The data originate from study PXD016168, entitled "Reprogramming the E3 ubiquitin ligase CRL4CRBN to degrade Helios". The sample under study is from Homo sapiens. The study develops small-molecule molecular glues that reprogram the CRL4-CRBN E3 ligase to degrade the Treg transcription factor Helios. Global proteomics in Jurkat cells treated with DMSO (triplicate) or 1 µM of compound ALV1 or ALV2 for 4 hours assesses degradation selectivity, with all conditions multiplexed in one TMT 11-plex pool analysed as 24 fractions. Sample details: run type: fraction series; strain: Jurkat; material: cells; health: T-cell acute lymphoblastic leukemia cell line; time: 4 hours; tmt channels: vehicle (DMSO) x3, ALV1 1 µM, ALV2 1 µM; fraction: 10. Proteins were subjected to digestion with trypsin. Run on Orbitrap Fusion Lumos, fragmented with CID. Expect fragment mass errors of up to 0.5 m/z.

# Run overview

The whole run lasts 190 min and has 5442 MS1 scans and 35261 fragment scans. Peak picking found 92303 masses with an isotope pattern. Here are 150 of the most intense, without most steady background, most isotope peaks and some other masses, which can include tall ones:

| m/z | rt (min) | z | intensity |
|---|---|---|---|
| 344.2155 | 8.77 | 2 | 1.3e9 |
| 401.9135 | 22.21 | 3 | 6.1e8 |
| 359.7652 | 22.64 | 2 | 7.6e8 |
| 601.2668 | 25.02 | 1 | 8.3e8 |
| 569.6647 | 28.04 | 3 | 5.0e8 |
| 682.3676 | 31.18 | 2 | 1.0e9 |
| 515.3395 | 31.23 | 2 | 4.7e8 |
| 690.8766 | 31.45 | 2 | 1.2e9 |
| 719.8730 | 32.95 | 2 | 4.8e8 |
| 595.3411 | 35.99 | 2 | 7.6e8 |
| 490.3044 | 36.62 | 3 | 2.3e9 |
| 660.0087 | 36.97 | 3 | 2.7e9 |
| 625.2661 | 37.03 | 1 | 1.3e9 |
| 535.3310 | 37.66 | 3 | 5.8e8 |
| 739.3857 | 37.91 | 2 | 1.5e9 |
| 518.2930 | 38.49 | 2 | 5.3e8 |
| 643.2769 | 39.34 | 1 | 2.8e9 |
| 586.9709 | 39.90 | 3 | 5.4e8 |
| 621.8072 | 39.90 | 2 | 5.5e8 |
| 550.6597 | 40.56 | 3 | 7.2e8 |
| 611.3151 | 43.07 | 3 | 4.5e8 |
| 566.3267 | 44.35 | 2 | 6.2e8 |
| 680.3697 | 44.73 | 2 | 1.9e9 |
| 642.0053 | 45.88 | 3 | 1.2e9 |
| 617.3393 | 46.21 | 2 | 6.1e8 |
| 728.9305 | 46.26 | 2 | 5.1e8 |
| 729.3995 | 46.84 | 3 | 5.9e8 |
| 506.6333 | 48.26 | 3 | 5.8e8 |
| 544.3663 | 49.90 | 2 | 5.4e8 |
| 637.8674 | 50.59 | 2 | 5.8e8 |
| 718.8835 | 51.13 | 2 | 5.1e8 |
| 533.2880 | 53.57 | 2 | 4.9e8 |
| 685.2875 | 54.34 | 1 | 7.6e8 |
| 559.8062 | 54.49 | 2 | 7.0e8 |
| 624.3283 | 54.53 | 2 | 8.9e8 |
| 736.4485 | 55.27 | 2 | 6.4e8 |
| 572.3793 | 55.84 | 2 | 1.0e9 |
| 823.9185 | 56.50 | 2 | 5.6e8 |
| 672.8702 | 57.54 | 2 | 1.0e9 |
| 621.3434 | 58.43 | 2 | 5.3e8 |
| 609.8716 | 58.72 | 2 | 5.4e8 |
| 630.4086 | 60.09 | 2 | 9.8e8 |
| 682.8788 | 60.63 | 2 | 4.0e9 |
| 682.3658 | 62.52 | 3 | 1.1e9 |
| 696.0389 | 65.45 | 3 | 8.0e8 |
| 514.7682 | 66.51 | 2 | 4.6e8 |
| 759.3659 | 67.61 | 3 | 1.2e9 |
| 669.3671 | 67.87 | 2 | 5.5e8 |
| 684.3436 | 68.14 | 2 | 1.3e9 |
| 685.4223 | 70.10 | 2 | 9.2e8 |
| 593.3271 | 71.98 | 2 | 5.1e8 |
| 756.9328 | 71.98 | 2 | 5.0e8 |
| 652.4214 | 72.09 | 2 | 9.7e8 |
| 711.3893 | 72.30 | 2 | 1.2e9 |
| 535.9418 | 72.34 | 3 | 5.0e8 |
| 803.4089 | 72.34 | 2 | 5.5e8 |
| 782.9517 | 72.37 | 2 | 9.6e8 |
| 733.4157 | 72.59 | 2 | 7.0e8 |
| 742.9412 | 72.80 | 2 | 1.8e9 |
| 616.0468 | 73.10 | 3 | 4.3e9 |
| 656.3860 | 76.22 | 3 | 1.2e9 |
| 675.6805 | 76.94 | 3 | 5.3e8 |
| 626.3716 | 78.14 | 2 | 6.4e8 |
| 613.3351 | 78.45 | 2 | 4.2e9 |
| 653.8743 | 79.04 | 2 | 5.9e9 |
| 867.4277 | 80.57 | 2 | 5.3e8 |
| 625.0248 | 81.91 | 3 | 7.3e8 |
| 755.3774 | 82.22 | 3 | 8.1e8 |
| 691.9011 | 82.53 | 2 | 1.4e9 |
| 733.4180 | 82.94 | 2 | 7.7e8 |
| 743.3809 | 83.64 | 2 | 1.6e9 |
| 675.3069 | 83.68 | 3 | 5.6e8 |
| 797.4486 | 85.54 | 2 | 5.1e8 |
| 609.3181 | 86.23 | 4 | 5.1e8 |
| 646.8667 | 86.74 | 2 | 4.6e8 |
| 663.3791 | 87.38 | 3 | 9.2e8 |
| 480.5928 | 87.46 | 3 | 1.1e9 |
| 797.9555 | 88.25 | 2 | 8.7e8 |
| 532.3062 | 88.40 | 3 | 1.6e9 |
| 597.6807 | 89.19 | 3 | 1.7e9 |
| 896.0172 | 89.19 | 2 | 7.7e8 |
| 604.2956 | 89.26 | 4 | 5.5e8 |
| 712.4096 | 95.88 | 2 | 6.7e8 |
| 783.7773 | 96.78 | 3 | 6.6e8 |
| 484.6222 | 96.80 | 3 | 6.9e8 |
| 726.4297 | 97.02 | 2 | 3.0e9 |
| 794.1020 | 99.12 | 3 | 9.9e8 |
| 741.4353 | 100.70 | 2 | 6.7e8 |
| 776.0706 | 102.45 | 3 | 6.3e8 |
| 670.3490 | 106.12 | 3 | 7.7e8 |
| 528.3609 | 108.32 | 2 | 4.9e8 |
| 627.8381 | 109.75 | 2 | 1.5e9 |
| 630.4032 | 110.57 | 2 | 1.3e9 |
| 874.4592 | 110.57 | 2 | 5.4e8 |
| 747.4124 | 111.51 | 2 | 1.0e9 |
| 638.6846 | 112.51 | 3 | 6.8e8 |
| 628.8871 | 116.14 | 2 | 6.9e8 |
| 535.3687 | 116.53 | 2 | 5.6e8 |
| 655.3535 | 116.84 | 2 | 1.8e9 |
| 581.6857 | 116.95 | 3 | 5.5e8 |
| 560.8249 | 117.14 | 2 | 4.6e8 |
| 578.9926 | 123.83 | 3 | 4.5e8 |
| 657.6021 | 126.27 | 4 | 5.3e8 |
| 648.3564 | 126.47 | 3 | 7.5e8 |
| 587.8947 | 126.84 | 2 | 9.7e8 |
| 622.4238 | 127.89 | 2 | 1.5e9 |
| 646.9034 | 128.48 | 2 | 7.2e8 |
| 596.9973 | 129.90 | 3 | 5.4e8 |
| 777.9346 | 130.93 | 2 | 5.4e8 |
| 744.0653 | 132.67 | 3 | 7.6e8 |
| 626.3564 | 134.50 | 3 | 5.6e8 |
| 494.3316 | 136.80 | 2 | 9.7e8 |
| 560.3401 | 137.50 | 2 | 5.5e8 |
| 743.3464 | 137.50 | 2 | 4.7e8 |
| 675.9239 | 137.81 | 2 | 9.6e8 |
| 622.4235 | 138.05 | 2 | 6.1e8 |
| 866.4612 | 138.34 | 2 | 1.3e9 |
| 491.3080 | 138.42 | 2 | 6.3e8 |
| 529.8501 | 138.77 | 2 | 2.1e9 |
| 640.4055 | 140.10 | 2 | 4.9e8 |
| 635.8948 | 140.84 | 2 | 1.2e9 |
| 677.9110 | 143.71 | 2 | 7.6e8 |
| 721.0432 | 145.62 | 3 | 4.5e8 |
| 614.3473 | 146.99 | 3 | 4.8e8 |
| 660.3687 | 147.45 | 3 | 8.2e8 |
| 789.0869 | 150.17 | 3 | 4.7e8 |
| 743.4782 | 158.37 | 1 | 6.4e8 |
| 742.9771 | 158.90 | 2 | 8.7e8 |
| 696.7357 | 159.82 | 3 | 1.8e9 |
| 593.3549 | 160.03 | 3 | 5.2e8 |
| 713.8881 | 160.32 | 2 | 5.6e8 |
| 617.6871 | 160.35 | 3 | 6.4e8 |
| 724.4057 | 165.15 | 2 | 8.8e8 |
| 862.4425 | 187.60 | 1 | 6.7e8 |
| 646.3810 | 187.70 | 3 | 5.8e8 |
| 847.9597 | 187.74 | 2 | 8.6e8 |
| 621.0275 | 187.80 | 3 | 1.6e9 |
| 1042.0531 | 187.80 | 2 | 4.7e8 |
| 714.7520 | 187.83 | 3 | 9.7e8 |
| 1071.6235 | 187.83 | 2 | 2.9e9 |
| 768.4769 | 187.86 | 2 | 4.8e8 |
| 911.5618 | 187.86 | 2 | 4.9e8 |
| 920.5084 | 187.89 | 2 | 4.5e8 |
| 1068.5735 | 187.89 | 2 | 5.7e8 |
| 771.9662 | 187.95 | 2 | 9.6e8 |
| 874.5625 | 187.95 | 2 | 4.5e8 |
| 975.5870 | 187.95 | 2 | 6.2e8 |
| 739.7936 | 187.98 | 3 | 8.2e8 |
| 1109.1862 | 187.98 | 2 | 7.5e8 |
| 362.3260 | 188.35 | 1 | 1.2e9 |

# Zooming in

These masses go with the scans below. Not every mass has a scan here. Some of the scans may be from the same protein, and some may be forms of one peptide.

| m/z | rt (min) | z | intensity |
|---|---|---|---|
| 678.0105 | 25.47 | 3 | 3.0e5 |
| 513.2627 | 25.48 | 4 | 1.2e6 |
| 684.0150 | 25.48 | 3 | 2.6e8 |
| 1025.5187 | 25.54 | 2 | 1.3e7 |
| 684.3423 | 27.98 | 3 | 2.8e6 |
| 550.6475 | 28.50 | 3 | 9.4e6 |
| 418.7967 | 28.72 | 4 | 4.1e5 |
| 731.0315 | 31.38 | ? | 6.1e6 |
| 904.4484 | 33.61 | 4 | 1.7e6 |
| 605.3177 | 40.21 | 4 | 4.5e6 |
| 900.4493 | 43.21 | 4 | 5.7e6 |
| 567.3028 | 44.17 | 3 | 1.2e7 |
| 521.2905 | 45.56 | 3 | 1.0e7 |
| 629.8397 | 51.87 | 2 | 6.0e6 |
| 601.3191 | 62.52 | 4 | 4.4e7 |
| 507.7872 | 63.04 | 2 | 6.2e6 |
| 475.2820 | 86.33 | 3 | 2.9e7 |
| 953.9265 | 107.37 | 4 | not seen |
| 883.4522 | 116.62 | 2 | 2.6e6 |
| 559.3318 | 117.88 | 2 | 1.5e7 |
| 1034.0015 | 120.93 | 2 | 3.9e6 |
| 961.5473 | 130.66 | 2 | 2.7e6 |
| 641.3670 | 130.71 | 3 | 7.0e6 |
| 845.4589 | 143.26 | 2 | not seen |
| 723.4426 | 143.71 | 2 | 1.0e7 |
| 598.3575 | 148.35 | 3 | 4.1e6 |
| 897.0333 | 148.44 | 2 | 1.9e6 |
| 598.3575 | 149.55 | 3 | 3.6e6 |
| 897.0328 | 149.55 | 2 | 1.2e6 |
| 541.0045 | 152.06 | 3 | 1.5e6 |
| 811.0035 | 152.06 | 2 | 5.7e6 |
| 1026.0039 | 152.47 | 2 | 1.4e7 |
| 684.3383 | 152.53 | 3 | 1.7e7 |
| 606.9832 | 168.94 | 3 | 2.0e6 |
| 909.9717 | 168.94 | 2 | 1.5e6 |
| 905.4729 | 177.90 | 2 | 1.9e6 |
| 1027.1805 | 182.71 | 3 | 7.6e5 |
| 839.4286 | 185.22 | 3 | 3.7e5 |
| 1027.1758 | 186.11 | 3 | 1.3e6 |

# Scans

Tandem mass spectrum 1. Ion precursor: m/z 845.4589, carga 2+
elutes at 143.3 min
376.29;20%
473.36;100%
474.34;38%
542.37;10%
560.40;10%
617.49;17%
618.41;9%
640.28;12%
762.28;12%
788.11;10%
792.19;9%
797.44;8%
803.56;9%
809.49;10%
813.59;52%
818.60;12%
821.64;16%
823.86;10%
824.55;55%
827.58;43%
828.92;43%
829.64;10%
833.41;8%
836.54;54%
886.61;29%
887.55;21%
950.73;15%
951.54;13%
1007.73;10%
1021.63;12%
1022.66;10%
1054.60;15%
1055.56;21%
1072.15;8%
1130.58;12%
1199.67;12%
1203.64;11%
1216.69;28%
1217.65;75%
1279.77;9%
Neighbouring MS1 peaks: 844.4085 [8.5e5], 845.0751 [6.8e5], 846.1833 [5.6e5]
Marked peaks: none
Candidates, best first: unassigned

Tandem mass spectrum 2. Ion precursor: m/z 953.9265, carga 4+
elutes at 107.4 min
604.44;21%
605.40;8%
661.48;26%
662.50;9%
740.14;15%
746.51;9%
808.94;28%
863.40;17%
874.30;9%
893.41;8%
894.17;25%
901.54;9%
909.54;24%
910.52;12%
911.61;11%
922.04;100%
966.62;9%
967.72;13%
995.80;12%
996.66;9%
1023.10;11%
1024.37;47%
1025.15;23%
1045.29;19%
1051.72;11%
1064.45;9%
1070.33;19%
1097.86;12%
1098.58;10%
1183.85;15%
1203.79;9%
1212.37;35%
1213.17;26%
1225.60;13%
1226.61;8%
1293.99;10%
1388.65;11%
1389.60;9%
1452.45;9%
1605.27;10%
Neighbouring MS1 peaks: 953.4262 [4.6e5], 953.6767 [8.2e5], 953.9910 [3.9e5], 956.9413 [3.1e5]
Marked peaks: none
Candidates, best first: not identified

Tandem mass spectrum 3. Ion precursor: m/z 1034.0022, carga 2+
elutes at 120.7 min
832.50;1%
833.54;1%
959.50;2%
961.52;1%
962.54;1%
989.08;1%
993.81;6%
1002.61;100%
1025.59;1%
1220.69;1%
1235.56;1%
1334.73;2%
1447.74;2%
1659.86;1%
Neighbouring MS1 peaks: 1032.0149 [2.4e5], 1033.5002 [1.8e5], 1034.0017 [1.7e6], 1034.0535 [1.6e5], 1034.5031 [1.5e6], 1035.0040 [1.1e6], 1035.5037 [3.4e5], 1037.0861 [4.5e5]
Marked peaks:
959.50 b6-H2O
1235.56 b8
Candidates, best first:
1) (+229.16)-DM(+15.99)EINEEELTGC(+57.02)ILR, tentative, 60%
2) none of these, tentative, 40%

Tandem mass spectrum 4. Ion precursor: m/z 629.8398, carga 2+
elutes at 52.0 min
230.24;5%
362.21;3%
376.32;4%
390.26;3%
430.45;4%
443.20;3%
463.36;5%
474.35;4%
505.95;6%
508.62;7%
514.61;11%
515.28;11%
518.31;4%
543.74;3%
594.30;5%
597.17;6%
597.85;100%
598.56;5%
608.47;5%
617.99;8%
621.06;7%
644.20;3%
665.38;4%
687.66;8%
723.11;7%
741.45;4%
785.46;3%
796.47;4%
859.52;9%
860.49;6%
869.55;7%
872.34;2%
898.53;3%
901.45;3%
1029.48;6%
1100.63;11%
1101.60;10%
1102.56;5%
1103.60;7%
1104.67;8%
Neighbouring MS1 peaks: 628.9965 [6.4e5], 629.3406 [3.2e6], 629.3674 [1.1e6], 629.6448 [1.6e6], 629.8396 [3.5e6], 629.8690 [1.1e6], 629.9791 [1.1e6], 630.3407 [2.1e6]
Marked peaks:
362.21 a1
376.32 y1
390.26 b1
463.36 y2
518.31 b3
594.30 y3
621.06 prec-H2O^2
665.38 b4
741.45 y4
796.47 b5
869.55 y6
Candidates, best first:
1) (+229.16)-C(+57.02)GAFMSK(+229.16), fairly confident, 90%

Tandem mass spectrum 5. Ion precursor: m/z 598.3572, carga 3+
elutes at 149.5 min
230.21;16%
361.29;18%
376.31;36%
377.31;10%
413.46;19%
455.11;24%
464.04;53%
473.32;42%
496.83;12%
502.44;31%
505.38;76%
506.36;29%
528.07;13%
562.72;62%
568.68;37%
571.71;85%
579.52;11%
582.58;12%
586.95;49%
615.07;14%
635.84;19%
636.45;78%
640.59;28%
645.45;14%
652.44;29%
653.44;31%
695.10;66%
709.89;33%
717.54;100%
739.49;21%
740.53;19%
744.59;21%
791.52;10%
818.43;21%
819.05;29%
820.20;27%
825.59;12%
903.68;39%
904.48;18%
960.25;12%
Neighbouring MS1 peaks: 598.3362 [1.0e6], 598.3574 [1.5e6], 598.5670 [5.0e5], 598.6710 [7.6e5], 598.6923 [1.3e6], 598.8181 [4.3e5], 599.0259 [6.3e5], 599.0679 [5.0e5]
Marked peaks:
376.31 y1
377.31 y1+i
413.46 b5^2
455.11 b6-H2O^2
464.04 b6^2
505.38 y2
506.36 y2+i
528.07 b7^2
562.72 b8-H2O^2
571.71 b8^2
652.44 y3
709.89 b10^2
739.49 y4
825.59 b5
Candidates, best first:
1) (+229.16)-IQIQLTQSFEK(+229.16), confident, 99%

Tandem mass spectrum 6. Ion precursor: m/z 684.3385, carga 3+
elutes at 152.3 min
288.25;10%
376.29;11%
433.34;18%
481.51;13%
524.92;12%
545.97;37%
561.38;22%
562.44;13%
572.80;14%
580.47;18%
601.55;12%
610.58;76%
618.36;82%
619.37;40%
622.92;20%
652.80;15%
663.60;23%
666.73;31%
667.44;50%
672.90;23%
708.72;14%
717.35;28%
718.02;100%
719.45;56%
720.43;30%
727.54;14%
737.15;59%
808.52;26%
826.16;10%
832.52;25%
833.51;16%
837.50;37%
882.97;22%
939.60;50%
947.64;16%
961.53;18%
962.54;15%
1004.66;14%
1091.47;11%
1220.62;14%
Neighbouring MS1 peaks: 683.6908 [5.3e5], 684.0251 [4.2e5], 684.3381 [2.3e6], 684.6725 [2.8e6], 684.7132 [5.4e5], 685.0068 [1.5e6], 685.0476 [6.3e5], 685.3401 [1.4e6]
Marked peaks:
288.25 y2
481.51 y8^2
545.97 y9^2 or b7^2
561.38 y4
601.55 b8-H2O^2 or y10-H2O^2
610.58 y10^2 or b8^2
618.36 y5
619.37 y5+i
666.73 b9^2
667.44 y11^2
717.35 b10^2
719.45 y6
720.43 y6+i
737.15 b11-H2O^2
826.16 b12^2
832.52 y7 or b5
961.53 b6 or y8
Candidates, best first:
1) (+229.16)-DMEINEEELTGC(+57.02)ILR, confident, 99%

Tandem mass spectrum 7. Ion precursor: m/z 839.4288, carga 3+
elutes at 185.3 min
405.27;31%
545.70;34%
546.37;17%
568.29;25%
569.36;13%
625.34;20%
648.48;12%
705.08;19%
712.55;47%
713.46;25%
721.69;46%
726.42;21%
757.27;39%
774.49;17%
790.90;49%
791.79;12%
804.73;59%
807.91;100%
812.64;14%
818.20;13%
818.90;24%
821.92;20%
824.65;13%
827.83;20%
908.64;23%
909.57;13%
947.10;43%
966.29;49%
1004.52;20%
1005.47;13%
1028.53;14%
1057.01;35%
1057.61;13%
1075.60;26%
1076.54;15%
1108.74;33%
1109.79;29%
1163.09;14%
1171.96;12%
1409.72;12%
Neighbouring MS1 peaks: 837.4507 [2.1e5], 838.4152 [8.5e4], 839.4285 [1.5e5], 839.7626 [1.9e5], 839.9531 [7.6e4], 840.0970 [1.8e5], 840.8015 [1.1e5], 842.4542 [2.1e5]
Marked peaks:
405.27 y3
568.29 y4
625.34 y5
705.08 y11^2
712.55 b6
713.46 b6+i
721.69 b12^2
726.42 y6
757.27 b13^2
804.73 y13^2
908.64 b8
909.57 b8+i
966.29 b17-H2O^2
1004.52 y8
1005.47 y8+i
1057.01 b18^2
1075.60 y9
1076.54 y9+i
1108.74 b10
1109.79 b10+i
1171.96 b20^2
Candidates, best first:
1) (+229.16)-VAIAGAPVTVWM(+15.99)AYDTGYTER, fairly confident, 90%

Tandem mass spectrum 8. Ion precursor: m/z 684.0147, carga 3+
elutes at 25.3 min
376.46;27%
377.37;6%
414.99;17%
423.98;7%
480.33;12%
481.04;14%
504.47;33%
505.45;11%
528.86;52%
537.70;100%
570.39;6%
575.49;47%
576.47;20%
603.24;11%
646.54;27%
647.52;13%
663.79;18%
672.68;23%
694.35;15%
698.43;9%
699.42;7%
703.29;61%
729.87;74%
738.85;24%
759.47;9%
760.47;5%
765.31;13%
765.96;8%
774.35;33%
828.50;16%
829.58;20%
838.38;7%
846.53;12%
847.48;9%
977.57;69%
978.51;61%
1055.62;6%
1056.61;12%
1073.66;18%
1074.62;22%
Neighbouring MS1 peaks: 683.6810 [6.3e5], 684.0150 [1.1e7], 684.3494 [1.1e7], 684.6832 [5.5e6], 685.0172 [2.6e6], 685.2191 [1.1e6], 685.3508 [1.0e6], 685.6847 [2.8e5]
Marked peaks:
376.46 y1
377.37 y1+i
423.98 b6^2
504.47 y2
505.45 y2+i
537.70 y8^2 or b8^2
575.49 y3
576.47 y3+i
603.24 y9^2
646.54 y4
647.52 y4+i
703.29 b11^2
759.47 b5
760.47 b5+i
774.35 b13^2
828.50 b6-H2O
846.53 b6
977.57 b7
1055.62 y8-H2O
1056.61 b8-H2O or y8-NH3
1073.66 y8
1074.62 b8
Candidates, best first:
1) (+229.16)-NTDQASMPDNTAAQK(+229.16), confident, 99%

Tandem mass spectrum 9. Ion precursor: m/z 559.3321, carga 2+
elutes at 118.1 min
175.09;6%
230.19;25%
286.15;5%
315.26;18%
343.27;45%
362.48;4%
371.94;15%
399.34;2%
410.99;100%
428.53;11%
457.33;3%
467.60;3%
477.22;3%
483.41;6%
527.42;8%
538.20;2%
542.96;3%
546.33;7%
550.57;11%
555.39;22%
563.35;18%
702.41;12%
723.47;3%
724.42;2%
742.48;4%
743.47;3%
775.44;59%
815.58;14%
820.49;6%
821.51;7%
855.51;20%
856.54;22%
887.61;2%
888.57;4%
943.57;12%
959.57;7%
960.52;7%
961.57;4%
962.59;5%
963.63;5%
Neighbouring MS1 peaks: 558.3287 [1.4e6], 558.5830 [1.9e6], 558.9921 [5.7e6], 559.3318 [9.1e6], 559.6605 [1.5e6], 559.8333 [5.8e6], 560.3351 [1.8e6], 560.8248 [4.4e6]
Marked peaks:
175.09 y1
286.15 y2-NH3
315.26 a1
343.27 b1
399.34 y3-NH3
527.42 a3
546.33 y4-NH3
550.57 prec-H2O^2
555.39 b3
563.35 y4
702.41 b4
775.44 y6
815.58 b5
943.57 b6
Candidates, best first:
1) (+229.16)-LPDFLQR, confident, 98%

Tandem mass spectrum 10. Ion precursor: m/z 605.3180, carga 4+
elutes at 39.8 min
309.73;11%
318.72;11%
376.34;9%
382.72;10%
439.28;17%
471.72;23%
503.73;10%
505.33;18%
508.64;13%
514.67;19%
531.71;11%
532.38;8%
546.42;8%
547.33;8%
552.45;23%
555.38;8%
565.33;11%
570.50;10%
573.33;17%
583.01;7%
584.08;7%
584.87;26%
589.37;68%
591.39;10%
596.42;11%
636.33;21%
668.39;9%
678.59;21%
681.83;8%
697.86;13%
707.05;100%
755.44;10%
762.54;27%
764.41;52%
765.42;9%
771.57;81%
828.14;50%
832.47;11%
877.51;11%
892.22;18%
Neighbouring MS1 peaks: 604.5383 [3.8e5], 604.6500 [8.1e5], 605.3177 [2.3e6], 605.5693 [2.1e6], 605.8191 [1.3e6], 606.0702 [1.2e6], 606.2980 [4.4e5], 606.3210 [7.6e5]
Marked peaks:
376.34 y1
505.33 y2
547.33 b3-H2O
565.33 b3
636.33 b4
668.39 y3
678.59 y10^2
681.83 b17^3
707.05 y11^2
755.44 y4
762.54 y12-H2O^2
764.41 b5
765.42 b5+i
771.57 y12^2
828.14 y13^2
832.47 b14^2
877.51 b6
892.22 y14^2
Candidates, best first:
1) (+229.16)-TM(+15.99)SAQIEGGVHGLHSYEK(+229.16), confident, 99%

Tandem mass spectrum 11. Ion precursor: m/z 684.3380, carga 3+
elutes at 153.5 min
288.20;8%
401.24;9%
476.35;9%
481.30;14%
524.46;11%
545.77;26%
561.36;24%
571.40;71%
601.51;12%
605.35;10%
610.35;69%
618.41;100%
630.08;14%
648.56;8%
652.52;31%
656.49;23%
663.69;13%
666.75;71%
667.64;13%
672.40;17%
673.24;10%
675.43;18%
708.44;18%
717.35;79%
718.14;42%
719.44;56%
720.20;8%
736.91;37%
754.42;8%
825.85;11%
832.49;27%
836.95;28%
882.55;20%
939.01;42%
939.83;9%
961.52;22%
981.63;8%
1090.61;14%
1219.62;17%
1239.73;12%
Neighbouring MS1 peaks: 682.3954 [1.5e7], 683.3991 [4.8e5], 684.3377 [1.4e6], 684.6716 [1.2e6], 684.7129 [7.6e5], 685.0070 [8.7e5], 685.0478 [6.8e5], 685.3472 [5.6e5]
Same precursor as scan 6. Recurring here: scan 6's b9^2, b10^2, b12^2, y2, y4, y5, y6 and y8^2.
Marked peaks:
288.20 y2
401.24 y3
476.35 b2
481.30 y8^2
545.77 b7^2 or y9^2
561.36 y4
601.51 b8-H2O^2 or y10-H2O^2
605.35 b3
610.35 y10^2 or b8^2
618.41 y5
666.75 b9^2
708.44 b10-H2O^2
717.35 b10^2
719.44 y6
736.91 b11-H2O^2
825.85 b12^2
832.49 b5 or y7
882.55 b13^2
939.01 b14^2
961.52 b6 or y8
1090.61 y9 or b7
1219.62 y10 or b8
Candidates, best first:
1) (+229.16)-DMEINEEELTGC(+57.02)ILR, confident, 99%

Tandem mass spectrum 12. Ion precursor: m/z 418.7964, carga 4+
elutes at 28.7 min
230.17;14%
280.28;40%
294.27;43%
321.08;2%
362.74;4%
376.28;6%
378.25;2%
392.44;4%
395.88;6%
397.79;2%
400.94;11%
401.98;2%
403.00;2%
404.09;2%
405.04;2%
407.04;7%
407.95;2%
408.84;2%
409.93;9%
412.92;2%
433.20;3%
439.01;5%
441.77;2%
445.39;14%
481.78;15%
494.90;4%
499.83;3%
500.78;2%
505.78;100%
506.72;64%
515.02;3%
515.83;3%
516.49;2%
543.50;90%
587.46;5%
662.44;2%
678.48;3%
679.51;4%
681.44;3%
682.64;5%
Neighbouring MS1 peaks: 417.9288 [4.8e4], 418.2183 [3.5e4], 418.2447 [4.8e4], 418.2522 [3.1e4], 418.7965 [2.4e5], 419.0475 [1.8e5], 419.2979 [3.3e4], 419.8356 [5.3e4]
Marked peaks:
294.27 b1^2
376.28 y1
441.77 b4^2
445.39 y4^2
494.90 y5^2
543.50 y6^2
587.46 b1
Candidates, best first:
1) (+229.16)-K(+229.16)PVVGK(+229.16)K(+229.16), confident, 98%

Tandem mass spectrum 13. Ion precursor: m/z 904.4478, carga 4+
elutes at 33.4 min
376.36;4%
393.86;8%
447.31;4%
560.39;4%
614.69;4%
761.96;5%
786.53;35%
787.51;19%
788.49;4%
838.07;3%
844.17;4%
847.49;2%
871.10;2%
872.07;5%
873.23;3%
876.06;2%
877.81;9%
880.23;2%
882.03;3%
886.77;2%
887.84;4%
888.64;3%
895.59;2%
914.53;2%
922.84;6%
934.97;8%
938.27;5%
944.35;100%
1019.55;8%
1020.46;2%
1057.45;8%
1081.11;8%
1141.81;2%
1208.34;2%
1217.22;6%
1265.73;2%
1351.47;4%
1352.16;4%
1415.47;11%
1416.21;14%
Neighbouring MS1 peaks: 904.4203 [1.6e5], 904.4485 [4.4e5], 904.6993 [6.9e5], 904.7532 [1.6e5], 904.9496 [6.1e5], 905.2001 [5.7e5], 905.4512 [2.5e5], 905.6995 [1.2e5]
Marked peaks:
376.36 y1
393.86 y5^2
447.31 y2
560.39 y3
786.53 y5
787.51 y5+i
877.81 b19^3
914.53 y6
1019.55 b14^2
1141.81 b16^2
1351.47 b20^2
1415.47 b21^2
Candidates, best first:
1) (+229.16)-AQTPENK(+229.16)PGHM(+15.99)EQDEDSC(+57.02)TAQPELAK(+229.16), fairly confident, 90%

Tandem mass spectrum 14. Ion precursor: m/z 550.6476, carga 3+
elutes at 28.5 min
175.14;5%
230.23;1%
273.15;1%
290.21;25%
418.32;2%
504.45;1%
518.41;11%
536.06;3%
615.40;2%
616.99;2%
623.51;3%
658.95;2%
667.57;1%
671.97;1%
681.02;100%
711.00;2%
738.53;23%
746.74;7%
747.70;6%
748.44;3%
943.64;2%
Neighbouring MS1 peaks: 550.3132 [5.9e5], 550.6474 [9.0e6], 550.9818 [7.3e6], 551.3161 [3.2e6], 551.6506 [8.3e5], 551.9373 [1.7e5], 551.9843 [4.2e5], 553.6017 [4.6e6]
Marked peaks:
175.14 y1
290.21 y2
418.32 b2
518.41 y4 or b5^2
615.40 y5
623.51 b7^2
681.02 b8^2
738.53 b9^2
Candidates, best first:
1) (+229.16)-STPYK(+229.16)PIDDR, confident, 99%

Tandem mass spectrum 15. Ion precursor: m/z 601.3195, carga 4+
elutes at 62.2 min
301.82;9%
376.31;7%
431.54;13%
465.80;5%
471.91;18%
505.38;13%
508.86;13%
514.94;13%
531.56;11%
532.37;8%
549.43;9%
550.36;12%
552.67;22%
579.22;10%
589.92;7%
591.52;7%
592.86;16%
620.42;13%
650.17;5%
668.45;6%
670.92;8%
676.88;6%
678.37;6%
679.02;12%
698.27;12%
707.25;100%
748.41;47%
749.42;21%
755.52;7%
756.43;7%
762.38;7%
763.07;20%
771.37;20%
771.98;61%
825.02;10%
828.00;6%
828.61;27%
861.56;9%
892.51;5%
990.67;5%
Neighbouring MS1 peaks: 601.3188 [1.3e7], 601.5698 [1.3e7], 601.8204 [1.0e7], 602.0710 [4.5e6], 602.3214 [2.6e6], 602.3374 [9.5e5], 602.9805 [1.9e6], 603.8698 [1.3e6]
Against scan 10, the neutral mass is about 15.99 Da lighter. Shared peaks include that scan's y1, y2, y3, y4, y10^2, y11^2, y12^2 and y13^2. Moved by the same mass: that scan's b3 to 549.43, b4 to 620.42, b5 to 748.41, b6 to 861.56.
Marked peaks:
376.31 y1
431.54 b6^2
471.91 y11^3
505.38 y2
514.94 y12^3
549.43 b3
550.36 b14^3
552.67 y13^3 or b9^2
579.22 b15^3
620.42 b4
650.17 y9^2
668.45 y3
670.92 b11^2
678.37 y10^2
707.25 y11^2
748.41 b5
749.42 b5+i
755.52 y4
771.37 y12^2
828.00 y13^2
861.56 b6
892.51 y5
990.67 b7
Candidates, best first:
1) (+229.16)-TMSAQIEGGVHGLHSYEK(+229.16), confident, 99%

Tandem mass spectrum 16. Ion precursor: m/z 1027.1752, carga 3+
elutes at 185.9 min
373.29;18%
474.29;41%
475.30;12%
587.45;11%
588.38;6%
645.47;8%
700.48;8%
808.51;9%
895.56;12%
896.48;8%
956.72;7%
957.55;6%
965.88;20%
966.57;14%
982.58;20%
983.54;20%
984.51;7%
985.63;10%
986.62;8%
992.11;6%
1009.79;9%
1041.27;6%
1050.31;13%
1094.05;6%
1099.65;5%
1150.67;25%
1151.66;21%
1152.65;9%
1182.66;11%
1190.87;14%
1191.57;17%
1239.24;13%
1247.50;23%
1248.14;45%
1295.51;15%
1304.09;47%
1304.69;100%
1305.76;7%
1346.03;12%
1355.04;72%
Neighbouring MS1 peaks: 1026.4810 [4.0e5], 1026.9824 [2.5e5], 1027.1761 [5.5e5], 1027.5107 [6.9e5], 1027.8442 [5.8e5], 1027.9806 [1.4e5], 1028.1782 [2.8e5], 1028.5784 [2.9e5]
Marked peaks:
373.29 y3
474.29 y4
475.30 y4+i
587.45 y5
645.47 b4
700.48 y6
808.51 b5
895.56 b6
896.48 b6+i
956.72 y18-H2O^2
965.88 y18^2
982.58 b7
985.63 y9
986.62 y9+i
1150.67 b9
1151.66 b9+i
1190.87 b21^2
1247.50 b22^2
1304.09 b23^2
Candidates, best first:
1) (+229.16)-SSLQYSSPAPDGC(+57.02)GDQ(+0.98)TLGDLLLTPTR, doubtful, 30%
2) (+229.16)-SSLQ(+0.98)YSSPAPDGC(+57.02)GDQTLGDLLLTPTR, doubtful, 10%
3) none of these, tentative, 60%
The site of the modification is ambiguous.

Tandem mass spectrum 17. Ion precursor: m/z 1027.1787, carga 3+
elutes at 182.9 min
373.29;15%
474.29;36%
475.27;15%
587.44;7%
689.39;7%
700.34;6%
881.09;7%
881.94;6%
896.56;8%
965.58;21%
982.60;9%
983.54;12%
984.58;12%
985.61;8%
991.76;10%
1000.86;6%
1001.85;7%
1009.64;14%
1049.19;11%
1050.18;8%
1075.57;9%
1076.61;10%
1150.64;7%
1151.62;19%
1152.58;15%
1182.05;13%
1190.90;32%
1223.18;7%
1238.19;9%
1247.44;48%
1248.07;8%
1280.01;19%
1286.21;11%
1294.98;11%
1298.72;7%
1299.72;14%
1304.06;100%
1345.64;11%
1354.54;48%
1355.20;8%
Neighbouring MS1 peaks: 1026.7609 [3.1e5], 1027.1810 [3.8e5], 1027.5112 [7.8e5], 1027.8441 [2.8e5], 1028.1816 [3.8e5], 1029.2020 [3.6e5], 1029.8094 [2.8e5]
Marked peaks:
373.29 y3
474.29 y4
475.27 y4+i
587.44 y5
700.34 y6
896.56 b6
982.60 b17-H2O^2
983.54 b7
991.76 b17^2 or y19-H2O^2
1000.86 y19^2
1049.19 y20^2
1076.61 b19^2
1151.62 b9
1152.58 b9+i
1190.90 b21^2
1238.19 b22-H2O^2
1247.44 b22^2
1294.98 b23-H2O^2
1304.06 b23^2
1345.64 b11-H2O or b24-H2O^2
1354.54 b24^2
Candidates, best first:
1) (+229.16)-SSLQ(+0.98)YSSPAPDGC(+57.02)GDQTLGDLLLTPTR, leaning, 75%
2) none of these, doubtful, 25%

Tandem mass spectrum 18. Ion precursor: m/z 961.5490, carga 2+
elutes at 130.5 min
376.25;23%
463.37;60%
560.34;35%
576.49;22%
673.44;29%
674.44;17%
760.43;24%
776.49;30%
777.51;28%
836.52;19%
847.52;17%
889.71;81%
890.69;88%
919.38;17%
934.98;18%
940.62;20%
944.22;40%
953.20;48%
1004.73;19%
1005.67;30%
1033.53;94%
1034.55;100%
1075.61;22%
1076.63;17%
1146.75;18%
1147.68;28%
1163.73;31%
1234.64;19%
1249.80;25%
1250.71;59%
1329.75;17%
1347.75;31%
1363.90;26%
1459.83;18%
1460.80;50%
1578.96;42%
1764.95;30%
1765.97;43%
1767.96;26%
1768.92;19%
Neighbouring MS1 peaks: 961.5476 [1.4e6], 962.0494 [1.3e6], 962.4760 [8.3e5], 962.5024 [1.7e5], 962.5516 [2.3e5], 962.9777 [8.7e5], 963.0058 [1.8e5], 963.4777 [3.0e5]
Marked peaks:
376.25 y1
463.37 y2
560.34 b3
576.49 y3
673.44 b4
760.43 b5
776.49 y5
847.52 b6
889.71 y6
1004.73 y7
1033.53 b8
1075.61 y8
1076.63 y8+i
1146.75 b9
1249.80 y10
1329.75 b11-NH3
1459.83 b12
Candidates, best first:
1) (+229.16)-DSQLSSADLSLISK(+229.16), confident, 99%

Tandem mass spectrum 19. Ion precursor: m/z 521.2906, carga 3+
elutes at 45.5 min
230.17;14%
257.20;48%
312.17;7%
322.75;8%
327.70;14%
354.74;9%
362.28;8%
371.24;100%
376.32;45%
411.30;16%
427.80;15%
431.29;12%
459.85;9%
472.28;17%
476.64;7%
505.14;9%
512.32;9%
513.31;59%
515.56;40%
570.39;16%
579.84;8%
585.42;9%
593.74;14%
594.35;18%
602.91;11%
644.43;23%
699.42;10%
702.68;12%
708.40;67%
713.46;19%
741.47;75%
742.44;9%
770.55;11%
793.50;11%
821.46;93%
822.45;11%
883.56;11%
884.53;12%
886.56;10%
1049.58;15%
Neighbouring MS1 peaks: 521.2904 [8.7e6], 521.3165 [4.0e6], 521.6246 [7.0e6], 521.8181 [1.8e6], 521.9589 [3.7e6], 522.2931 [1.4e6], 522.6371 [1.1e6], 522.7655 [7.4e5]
Marked peaks:
257.20 y2^2
322.75 y3^2
354.74 b4^2
362.28 y4-H2O^2
371.24 y4^2
376.32 y1
411.30 b5^2
427.80 y5^2
431.29 b2
459.85 b6^2
476.64 y6-NH3^2
513.31 y2
515.56 prec-H2O^3
593.74 b8^2
594.35 b3
644.43 y3
708.40 b4
741.47 y4
742.44 y4+i
821.46 b5
822.45 b5+i
1049.58 b7
Candidates, best first:
1) (+229.16)-SNYNLPMHK(+229.16), confident, 99%

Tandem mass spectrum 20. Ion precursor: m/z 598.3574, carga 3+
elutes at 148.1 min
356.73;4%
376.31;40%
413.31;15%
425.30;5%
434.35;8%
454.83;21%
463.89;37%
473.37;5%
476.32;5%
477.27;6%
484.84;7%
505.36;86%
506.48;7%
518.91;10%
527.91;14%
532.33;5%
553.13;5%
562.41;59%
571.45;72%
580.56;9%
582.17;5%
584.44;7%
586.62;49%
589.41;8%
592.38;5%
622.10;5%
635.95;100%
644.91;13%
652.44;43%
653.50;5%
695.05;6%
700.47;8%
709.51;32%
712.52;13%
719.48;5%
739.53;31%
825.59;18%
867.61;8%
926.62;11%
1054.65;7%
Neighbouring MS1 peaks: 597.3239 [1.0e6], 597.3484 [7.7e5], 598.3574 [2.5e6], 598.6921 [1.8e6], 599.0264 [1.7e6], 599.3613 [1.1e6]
Same precursor as scan 5. The peaks in common include scan 5's b6^2, b7^2, b8^2, b10^2, y1, y2, y3 and y4.
Marked peaks:
376.31 y1
413.31 b5^2
425.30 y5-H2O^2
434.35 y5^2
454.83 b6-H2O^2
463.89 b6^2
484.84 y6^2
505.36 y2
506.48 y2+i
518.91 b7-H2O^2
527.91 b7^2
532.33 y7-H2O^2
562.41 b8-H2O^2
571.45 b8^2
584.44 b3
635.95 b9-H2O^2
644.91 b9^2
652.44 y3
653.50 y3+i
700.47 b10-H2O^2
709.51 b10^2
712.52 b4
739.53 y4
825.59 b5
867.61 y5
926.62 b6
1054.65 b7
Candidates, best first:
1) (+229.16)-IQIQLTQSFEK(+229.16), confident, 99%

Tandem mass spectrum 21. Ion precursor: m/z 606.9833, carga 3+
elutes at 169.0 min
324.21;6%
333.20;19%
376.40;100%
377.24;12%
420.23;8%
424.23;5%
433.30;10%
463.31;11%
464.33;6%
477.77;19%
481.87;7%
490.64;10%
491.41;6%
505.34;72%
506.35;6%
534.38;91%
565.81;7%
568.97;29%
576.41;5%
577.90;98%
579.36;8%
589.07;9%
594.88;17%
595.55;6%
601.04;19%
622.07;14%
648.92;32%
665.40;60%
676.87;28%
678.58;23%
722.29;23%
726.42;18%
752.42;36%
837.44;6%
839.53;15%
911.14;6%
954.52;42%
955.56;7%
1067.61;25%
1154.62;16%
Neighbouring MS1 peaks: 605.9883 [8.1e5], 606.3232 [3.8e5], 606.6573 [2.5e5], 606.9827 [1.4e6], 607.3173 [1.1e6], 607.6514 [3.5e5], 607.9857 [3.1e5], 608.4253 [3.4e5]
Marked peaks:
333.20 y3^2
376.40 y1
377.24 y1+i
420.23 b5^2
424.23 y5-H2O^2
433.30 y5^2
477.77 b6^2
481.87 y6-H2O^2
490.64 y6^2
505.34 y2
506.35 y2+i
534.38 b7^2
568.97 b8-H2O^2
577.90 b8^2
579.36 b3
601.04 prec-H2O^3
648.92 b9-H2O^2
665.40 y3
722.29 b10^2
726.42 b4
752.42 y4
839.53 b5
954.52 b6
955.56 b6+i
1067.61 b7
1154.62 b8
Candidates, best first:
1) (+229.16)-DSFFLDLSC(+57.02)EK(+229.16), confident, 99%

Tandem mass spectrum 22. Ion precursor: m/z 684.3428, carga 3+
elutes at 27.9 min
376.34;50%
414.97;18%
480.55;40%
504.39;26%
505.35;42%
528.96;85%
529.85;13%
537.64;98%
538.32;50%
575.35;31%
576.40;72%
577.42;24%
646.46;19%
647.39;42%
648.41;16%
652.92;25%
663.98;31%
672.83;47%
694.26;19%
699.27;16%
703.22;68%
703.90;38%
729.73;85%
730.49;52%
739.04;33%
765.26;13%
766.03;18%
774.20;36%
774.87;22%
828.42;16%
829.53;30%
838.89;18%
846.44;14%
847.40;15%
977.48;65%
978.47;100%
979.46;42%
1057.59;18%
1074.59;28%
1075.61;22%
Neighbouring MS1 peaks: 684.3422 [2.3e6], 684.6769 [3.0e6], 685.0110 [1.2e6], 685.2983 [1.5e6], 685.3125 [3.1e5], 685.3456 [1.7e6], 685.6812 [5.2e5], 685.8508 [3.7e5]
Compared with scan 8, this peptide measures about 0.98 Da heavier. Shared peaks include that scan's b6, b11^2, b13^2, y1, y2, y3 and y4.
Marked peaks:
376.34 y1
504.39 y2
528.96 b8-H2O^2 or y8-H2O^2
537.64 b8^2 or y8^2
575.35 y3
646.46 y4
652.92 b10^2
694.26 b11-H2O^2
703.22 b11^2
739.04 b12^2
765.26 b13-H2O^2
774.20 b13^2
828.42 b6-H2O
846.44 b6
977.48 b7 or y7
1074.59 y8 or b8
Candidates, best first:
1) (+229.16)-NTDQASMPDN(+0.98)TAAQK(+229.16), tentative, 55%
2) (+229.16)-N(+0.98)TDQASMPDNTAAQK(+229.16), doubtful, 25%
3) (+229.16)-NTDQASMPDNTAAQ(+0.98)K(+229.16), doubtful, 5%
4) (+229.16)-NTDQ(+0.98)ASMPDNTAAQK(+229.16), doubtful, 5%
The site of the modification is ambiguous.

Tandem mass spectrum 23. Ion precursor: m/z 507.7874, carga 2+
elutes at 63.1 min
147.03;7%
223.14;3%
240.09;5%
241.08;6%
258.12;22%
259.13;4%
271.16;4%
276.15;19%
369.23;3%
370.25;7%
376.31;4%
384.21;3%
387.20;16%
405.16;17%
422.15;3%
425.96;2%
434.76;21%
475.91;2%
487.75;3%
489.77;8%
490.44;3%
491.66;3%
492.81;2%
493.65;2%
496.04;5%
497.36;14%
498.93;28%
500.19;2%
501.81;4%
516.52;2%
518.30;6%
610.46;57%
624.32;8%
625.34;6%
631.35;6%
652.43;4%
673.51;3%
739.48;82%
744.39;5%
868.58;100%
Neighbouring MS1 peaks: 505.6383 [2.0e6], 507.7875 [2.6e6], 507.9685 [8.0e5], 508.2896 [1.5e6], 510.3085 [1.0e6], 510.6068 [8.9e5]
Marked peaks:
147.03 y1
258.12 y2-H2O
276.15 y2
384.21 b2
387.20 y3-H2O
405.16 y3
497.36 b3
498.93 prec-H2O^2
500.19 y4-H2O
518.30 y4
610.46 b4
631.35 y5
739.48 b5
868.58 b6
Candidates, best first:
1) (+229.16)-GPLLEEQ, confident, 99%

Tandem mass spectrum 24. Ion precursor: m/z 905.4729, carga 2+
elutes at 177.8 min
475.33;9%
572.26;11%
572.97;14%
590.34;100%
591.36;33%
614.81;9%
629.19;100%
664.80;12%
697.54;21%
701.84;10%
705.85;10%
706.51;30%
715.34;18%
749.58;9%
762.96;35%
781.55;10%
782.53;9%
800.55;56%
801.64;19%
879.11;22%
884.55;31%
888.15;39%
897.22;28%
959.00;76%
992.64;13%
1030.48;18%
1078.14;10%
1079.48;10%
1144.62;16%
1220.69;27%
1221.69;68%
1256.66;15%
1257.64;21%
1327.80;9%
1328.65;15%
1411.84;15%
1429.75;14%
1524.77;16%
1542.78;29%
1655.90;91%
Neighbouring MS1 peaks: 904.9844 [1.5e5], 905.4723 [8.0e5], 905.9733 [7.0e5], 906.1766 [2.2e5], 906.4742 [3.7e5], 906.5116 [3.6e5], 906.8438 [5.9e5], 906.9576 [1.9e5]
Marked peaks:
475.33 b2
572.26 b3-H2O
590.34 b3
591.36 b3+i
781.55 y7
800.55 b5
801.64 b5+i
992.64 y9-H2O
1220.69 y11
1256.66 b9
1327.80 b10
1411.84 b11-NH3
1524.77 b12-NH3
Candidates, best first:
1) (+229.16)-NMDPLNDNIATLLH, fairly confident, 85%
2) none of these, doubtful, 15%

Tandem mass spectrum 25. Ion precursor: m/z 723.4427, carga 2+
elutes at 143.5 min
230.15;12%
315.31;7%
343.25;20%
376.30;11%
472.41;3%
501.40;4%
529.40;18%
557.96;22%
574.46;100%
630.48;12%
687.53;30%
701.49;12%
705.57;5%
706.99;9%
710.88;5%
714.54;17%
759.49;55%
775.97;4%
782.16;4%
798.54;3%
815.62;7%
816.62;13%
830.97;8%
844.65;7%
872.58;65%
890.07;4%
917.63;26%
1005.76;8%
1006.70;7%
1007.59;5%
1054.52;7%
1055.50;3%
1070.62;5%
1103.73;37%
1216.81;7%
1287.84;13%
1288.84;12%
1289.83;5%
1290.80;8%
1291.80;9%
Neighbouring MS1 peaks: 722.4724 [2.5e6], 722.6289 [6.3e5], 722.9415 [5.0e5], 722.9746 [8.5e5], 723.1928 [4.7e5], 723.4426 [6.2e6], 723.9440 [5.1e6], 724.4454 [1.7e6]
Marked peaks:
315.31 a1
343.25 b1
376.30 y1
501.40 a2
529.40 b2
574.46 y3
630.48 b3
687.53 y4
714.54 prec-H2O^2
759.49 b4
798.54 y5-H2O
816.62 y5
844.65 a5
872.58 b5
917.63 y6
1070.62 b7
1103.73 y7
Candidates, best first:
1) (+229.16)-LWTEIPTK(+229.16), confident, 99%

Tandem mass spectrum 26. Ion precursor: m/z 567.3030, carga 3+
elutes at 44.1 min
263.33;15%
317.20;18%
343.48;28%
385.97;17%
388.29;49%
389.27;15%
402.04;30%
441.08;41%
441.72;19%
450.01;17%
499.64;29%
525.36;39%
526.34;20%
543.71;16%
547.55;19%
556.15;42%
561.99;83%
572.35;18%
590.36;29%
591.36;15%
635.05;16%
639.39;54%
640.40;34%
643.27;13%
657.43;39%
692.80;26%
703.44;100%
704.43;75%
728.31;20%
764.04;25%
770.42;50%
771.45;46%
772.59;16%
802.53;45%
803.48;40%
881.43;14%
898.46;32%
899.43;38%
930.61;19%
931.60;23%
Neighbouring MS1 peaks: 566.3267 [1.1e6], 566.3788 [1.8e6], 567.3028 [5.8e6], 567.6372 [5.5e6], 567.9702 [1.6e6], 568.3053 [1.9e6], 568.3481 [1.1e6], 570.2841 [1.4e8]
Marked peaks:
263.33 y5^2
317.20 y3
385.97 y7^2
388.29 y4
389.27 y4+i
450.01 y8^2
499.64 y9^2
525.36 y5
556.15 y10^2
572.35 b3-H2O
590.36 b3
591.36 b3+i
639.39 y6
692.80 b10^2
703.44 b4
728.31 b11^2
770.42 y7
802.53 b5
881.43 y8-NH3
898.46 y8
930.61 b6
Candidates, best first:
1) (+229.16)-C(+57.02)VTLVQMNHAAAR, confident, 99%

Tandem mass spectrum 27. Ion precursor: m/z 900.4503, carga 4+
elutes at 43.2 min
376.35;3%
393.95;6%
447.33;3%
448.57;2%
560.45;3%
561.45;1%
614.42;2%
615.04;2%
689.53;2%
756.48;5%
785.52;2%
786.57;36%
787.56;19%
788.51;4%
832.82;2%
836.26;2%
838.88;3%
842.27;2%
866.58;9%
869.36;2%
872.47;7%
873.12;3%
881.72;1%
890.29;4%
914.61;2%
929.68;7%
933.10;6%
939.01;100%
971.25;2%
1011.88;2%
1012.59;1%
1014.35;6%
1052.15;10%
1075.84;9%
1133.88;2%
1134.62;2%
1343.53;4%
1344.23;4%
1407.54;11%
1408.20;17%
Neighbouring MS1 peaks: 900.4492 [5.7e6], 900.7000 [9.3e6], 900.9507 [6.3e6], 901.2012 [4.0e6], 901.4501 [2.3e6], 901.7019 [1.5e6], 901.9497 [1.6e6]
Relative to scan 13, this peptide measures about 15.99 Da lighter. Recurring here: that scan's y1, y2, y3, y5, y5^2 and y6. Shifted by that mass, divided by the ion's charge: scan 13's b16^2 to 1133.88, b21^2 to 1407.54.
Marked peaks:
376.35 y1
393.95 y5^2
447.33 y2
560.45 y3
561.45 y3+i
614.42 b7^2
689.53 y4
756.48 b5
786.57 y5
787.56 y5+i
914.61 y6
1133.88 b16^2
1407.54 b21^2
Candidates, best first:
1) (+229.16)-AQTPENK(+229.16)PGHMEQDEDSC(+57.02)TAQPELAK(+229.16), confident, 99%

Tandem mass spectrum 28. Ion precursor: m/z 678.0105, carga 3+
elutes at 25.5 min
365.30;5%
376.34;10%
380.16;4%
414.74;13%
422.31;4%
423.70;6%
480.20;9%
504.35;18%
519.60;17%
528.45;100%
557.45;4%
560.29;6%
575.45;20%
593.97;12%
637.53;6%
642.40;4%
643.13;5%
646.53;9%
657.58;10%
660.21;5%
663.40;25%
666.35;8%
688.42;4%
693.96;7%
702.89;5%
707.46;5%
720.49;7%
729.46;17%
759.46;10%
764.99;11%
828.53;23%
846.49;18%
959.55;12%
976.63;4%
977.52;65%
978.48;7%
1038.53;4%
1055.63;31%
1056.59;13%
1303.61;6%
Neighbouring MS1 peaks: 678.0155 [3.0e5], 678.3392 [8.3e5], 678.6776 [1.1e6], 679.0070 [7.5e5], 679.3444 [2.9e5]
Relative to scan 8, this peptide measures about 18.01 Da lighter. Recurring here: scan 8's b5, b6, b7, y1, y2, y3 and y4. Moved by the same mass, divided by the ion's charge: that scan's b11^2 to 693.96, b13^2 to 764.99, y8 to 1055.63, y9^2 to 593.97.
Marked peaks:
365.30 y5^2
376.34 y1
422.31 y6^2
480.20 y7^2 or b7-H2O^2
504.35 y2
528.45 y8^2
557.45 y3-H2O
560.29 b3
575.45 y3
593.97 y9^2
637.53 y10^2
646.53 y4
688.42 b4
693.96 b11^2
720.49 b12-H2O^2
729.46 y5
759.46 b5
764.99 b13^2
828.53 b6-H2O
846.49 b6
959.55 b7-H2O
977.52 b7
978.48 b7+i
1038.53 y8-NH3
1055.63 y8
1303.61 b10
Candidates, best first:
1) (+229.16)-NTDQASMPDNT(-18.01)AAQK(+229.16), leaning, 75%
2) (+229.16)-NTDQASMPD(-18.01)NTAAQK(+229.16), doubtful, 10%
The site of the modification is ambiguous.

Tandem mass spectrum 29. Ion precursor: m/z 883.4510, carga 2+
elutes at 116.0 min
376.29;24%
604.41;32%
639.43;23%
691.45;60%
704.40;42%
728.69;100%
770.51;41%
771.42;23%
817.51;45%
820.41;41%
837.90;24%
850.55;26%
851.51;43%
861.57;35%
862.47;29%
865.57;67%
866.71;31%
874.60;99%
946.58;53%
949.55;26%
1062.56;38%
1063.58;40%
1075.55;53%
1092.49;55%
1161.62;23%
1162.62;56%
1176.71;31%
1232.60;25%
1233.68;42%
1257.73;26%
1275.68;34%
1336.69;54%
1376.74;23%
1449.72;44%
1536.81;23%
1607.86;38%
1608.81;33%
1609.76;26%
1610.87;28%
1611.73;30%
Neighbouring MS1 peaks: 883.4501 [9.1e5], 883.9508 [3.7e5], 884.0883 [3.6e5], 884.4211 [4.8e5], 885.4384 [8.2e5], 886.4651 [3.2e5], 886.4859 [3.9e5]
Marked peaks:
604.41 y6
691.45 y7
704.40 b4
817.51 b5
820.41 y8
874.60 prec-H2O^2
946.58 b6
949.55 y9
1062.56 y10
1075.55 b7
1162.62 b8
1176.71 y11
1257.73 b9-H2O
1275.68 b9
1336.69 y12
1376.74 b10
1449.72 y13
Candidates, best first:
1) (+229.16)-SLC(+57.02)NLEESITSAGR, confident, 99%

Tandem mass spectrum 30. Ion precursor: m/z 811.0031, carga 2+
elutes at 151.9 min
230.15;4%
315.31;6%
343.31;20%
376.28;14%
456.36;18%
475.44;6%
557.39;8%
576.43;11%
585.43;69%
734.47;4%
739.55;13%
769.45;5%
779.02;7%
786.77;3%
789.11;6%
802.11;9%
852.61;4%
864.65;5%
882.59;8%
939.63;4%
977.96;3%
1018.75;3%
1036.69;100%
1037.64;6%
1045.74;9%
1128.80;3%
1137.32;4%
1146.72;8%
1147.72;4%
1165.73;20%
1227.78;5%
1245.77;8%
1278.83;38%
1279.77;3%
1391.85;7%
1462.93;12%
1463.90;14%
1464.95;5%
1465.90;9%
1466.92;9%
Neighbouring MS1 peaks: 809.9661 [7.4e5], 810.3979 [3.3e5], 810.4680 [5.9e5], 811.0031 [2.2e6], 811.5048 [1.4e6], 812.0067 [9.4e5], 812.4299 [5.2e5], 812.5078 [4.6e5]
Marked peaks:
315.31 a1
343.31 b1
376.28 y1
456.36 b2
475.44 y2
557.39 a3
576.43 y3
585.43 b3
739.55 y4
769.45 b5
802.11 prec-H2O^2
852.61 y5
864.65 b6-H2O
882.59 b6
939.63 y6
1018.75 y7-H2O
1036.69 y7
1037.64 y7+i
1045.74 b7
1128.80 b8-H2O
1146.72 b8
1165.73 y8
1227.78 b9-H2O
1245.77 b9
1278.83 y9
1279.77 y9+i
Candidates, best first:
1) (+229.16)-ILEPSLYTVK(+229.16), confident, 99%

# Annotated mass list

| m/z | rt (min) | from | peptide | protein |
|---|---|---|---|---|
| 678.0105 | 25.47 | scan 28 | (+229.16)-NTDQASMPDNT(-18.01)AAQK(+229.16) (site uncertain) | MYH9 (or a close relative) |
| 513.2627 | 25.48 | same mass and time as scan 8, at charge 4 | (+229.16)-NTDQASMPDNTAAQK(+229.16) | MYH9 (or a close relative) |
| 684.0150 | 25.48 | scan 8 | (+229.16)-NTDQASMPDNTAAQK(+229.16) | MYH9 (or a close relative) |
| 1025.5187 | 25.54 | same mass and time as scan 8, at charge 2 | (+229.16)-NTDQASMPDNTAAQK(+229.16) | MYH9 (or a close relative) |
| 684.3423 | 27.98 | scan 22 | (+229.16)-NTDQASMPDN(+0.98)TAAQK(+229.16) (site uncertain) | MYH9 (or a close relative) |
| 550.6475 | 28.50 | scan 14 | (+229.16)-STPYK(+229.16)PIDDR | AFG2A |
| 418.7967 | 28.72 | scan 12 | (+229.16)-K(+229.16)PVVGK(+229.16)K(+229.16) | RPL4 |
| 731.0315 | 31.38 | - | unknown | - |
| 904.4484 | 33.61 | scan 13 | (+229.16)-AQTPENK(+229.16)PGHM(+15.99)EQDEDSC(+57.02)TAQPELAK(+229.16) | SSH2 |
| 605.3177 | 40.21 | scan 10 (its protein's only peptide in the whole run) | (+229.16)-TM(+15.99)SAQIEGGVHGLHSYEK(+229.16) | IMPDH1 (rests on one peptide) |
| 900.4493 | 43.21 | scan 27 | (+229.16)-AQTPENK(+229.16)PGHMEQDEDSC(+57.02)TAQPELAK(+229.16) | SSH2 |
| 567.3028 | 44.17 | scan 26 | (+229.16)-C(+57.02)VTLVQMNHAAAR | NCAPG2 |
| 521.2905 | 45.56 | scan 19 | (+229.16)-SNYNLPMHK(+229.16) | RPL4 |
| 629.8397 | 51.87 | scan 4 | (+229.16)-C(+57.02)GAFMSK(+229.16) | ITPR2 |
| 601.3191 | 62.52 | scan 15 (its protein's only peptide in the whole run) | (+229.16)-TMSAQIEGGVHGLHSYEK(+229.16) | IMPDH1 (rests on one peptide) |
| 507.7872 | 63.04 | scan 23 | (+229.16)-GPLLEEQ | FAM98B |
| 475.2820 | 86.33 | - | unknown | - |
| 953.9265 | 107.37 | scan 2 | unknown | - |
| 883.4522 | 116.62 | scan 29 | (+229.16)-SLC(+57.02)NLEESITSAGR | FAM98B |
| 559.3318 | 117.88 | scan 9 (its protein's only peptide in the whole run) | (+229.16)-LPDFLQR | ULK1 (rests on one peptide) |
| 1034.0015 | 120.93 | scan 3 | (+229.16)-DM(+15.99)EINEEELTGC(+57.02)ILR (uncertain) | AFG2A, if the peptide is right |
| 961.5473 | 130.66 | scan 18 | (+229.16)-DSQLSSADLSLISK(+229.16) | SSH2 |
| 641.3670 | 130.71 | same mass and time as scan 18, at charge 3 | (+229.16)-DSQLSSADLSLISK(+229.16) | SSH2 |
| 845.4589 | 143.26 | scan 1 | unknown | - |
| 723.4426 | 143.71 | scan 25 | (+229.16)-LWTEIPTK(+229.16) | ITPR2 |
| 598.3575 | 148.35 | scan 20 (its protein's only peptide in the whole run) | (+229.16)-IQIQLTQSFEK(+229.16) | R3HDM1 (rests on one peptide) |
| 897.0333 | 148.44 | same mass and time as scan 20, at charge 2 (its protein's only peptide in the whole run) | (+229.16)-IQIQLTQSFEK(+229.16) | R3HDM1 (rests on one peptide) |
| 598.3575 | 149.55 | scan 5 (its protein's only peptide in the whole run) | (+229.16)-IQIQLTQSFEK(+229.16) | R3HDM1 (rests on one peptide) |
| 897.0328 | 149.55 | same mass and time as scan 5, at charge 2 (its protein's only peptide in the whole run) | (+229.16)-IQIQLTQSFEK(+229.16) | R3HDM1 (rests on one peptide) |
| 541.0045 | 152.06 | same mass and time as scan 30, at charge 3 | (+229.16)-ILEPSLYTVK(+229.16) | COPZ1 |
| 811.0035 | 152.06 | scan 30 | (+229.16)-ILEPSLYTVK(+229.16) | COPZ1 |
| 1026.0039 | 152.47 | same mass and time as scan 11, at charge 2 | (+229.16)-DMEINEEELTGC(+57.02)ILR | AFG2A |
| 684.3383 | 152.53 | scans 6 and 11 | (+229.16)-DMEINEEELTGC(+57.02)ILR | AFG2A |
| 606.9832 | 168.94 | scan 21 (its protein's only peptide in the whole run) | (+229.16)-DSFFLDLSC(+57.02)EK(+229.16) | NVL (rests on one peptide) |
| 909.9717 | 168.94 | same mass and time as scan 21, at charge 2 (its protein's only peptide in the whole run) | (+229.16)-DSFFLDLSC(+57.02)EK(+229.16) | NVL (rests on one peptide) |
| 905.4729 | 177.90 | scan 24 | (+229.16)-NMDPLNDNIATLLH | MYH9 |
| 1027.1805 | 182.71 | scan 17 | (+229.16)-SSLQ(+0.98)YSSPAPDGC(+57.02)GDQTLGDLLLTPTR (uncertain) | GART, if the peptide is right |
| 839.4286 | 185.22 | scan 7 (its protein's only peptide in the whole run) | (+229.16)-VAIAGAPVTVWM(+15.99)AYDTGYTER | DPP9 (rests on one peptide) |
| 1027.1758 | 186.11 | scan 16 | (+229.16)-SSLQYSSPAPDGC(+57.02)GDQ(+0.98)TLGDLLLTPTR (only a guess) | GART, if the peptide is right |

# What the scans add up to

- Scans 4 and 25: 2 peptides of Inositol 1,4,5-trisphosphate-gated calcium channel ITPR2 (ITPR2, Q14571). These scans cover residues 803-810 and 1649-1655 of its 2701 residues.
- Scans 6, 11 and 14: 2 peptides of ATPase family gene 2 protein homolog A (AFG2A, Q8NB90). These scans cover residues 152-166 and 250-259 of its 893 residues. Scan 3 may belong here too.
- Scans 8, 22, 24 and 28: 2 peptides of Myosin-9 (MYH9, P35579). These scans cover residues 359-373 and 588-601 of its 1960 residues. 1 of the peptides could also come from a close relative.
- Scans 12 and 19: 2 peptides of Large ribosomal subunit protein uL4 (RPL4, P36578). These scans cover residues 275-283 and 375-381 of its 427 residues.
- Scans 13, 18 and 27: 2 peptides of Protein phosphatase Slingshot homolog 2 (SSH2, Q76I76). These scans cover residues 793-818 and 1178-1191 of its 1423 residues.
- Scans 23 and 29: 2 peptides of Protein FAM98B (FAM98B, Q52LJ0). These scans cover residues 27-33 and 61-74 of its 433 residues.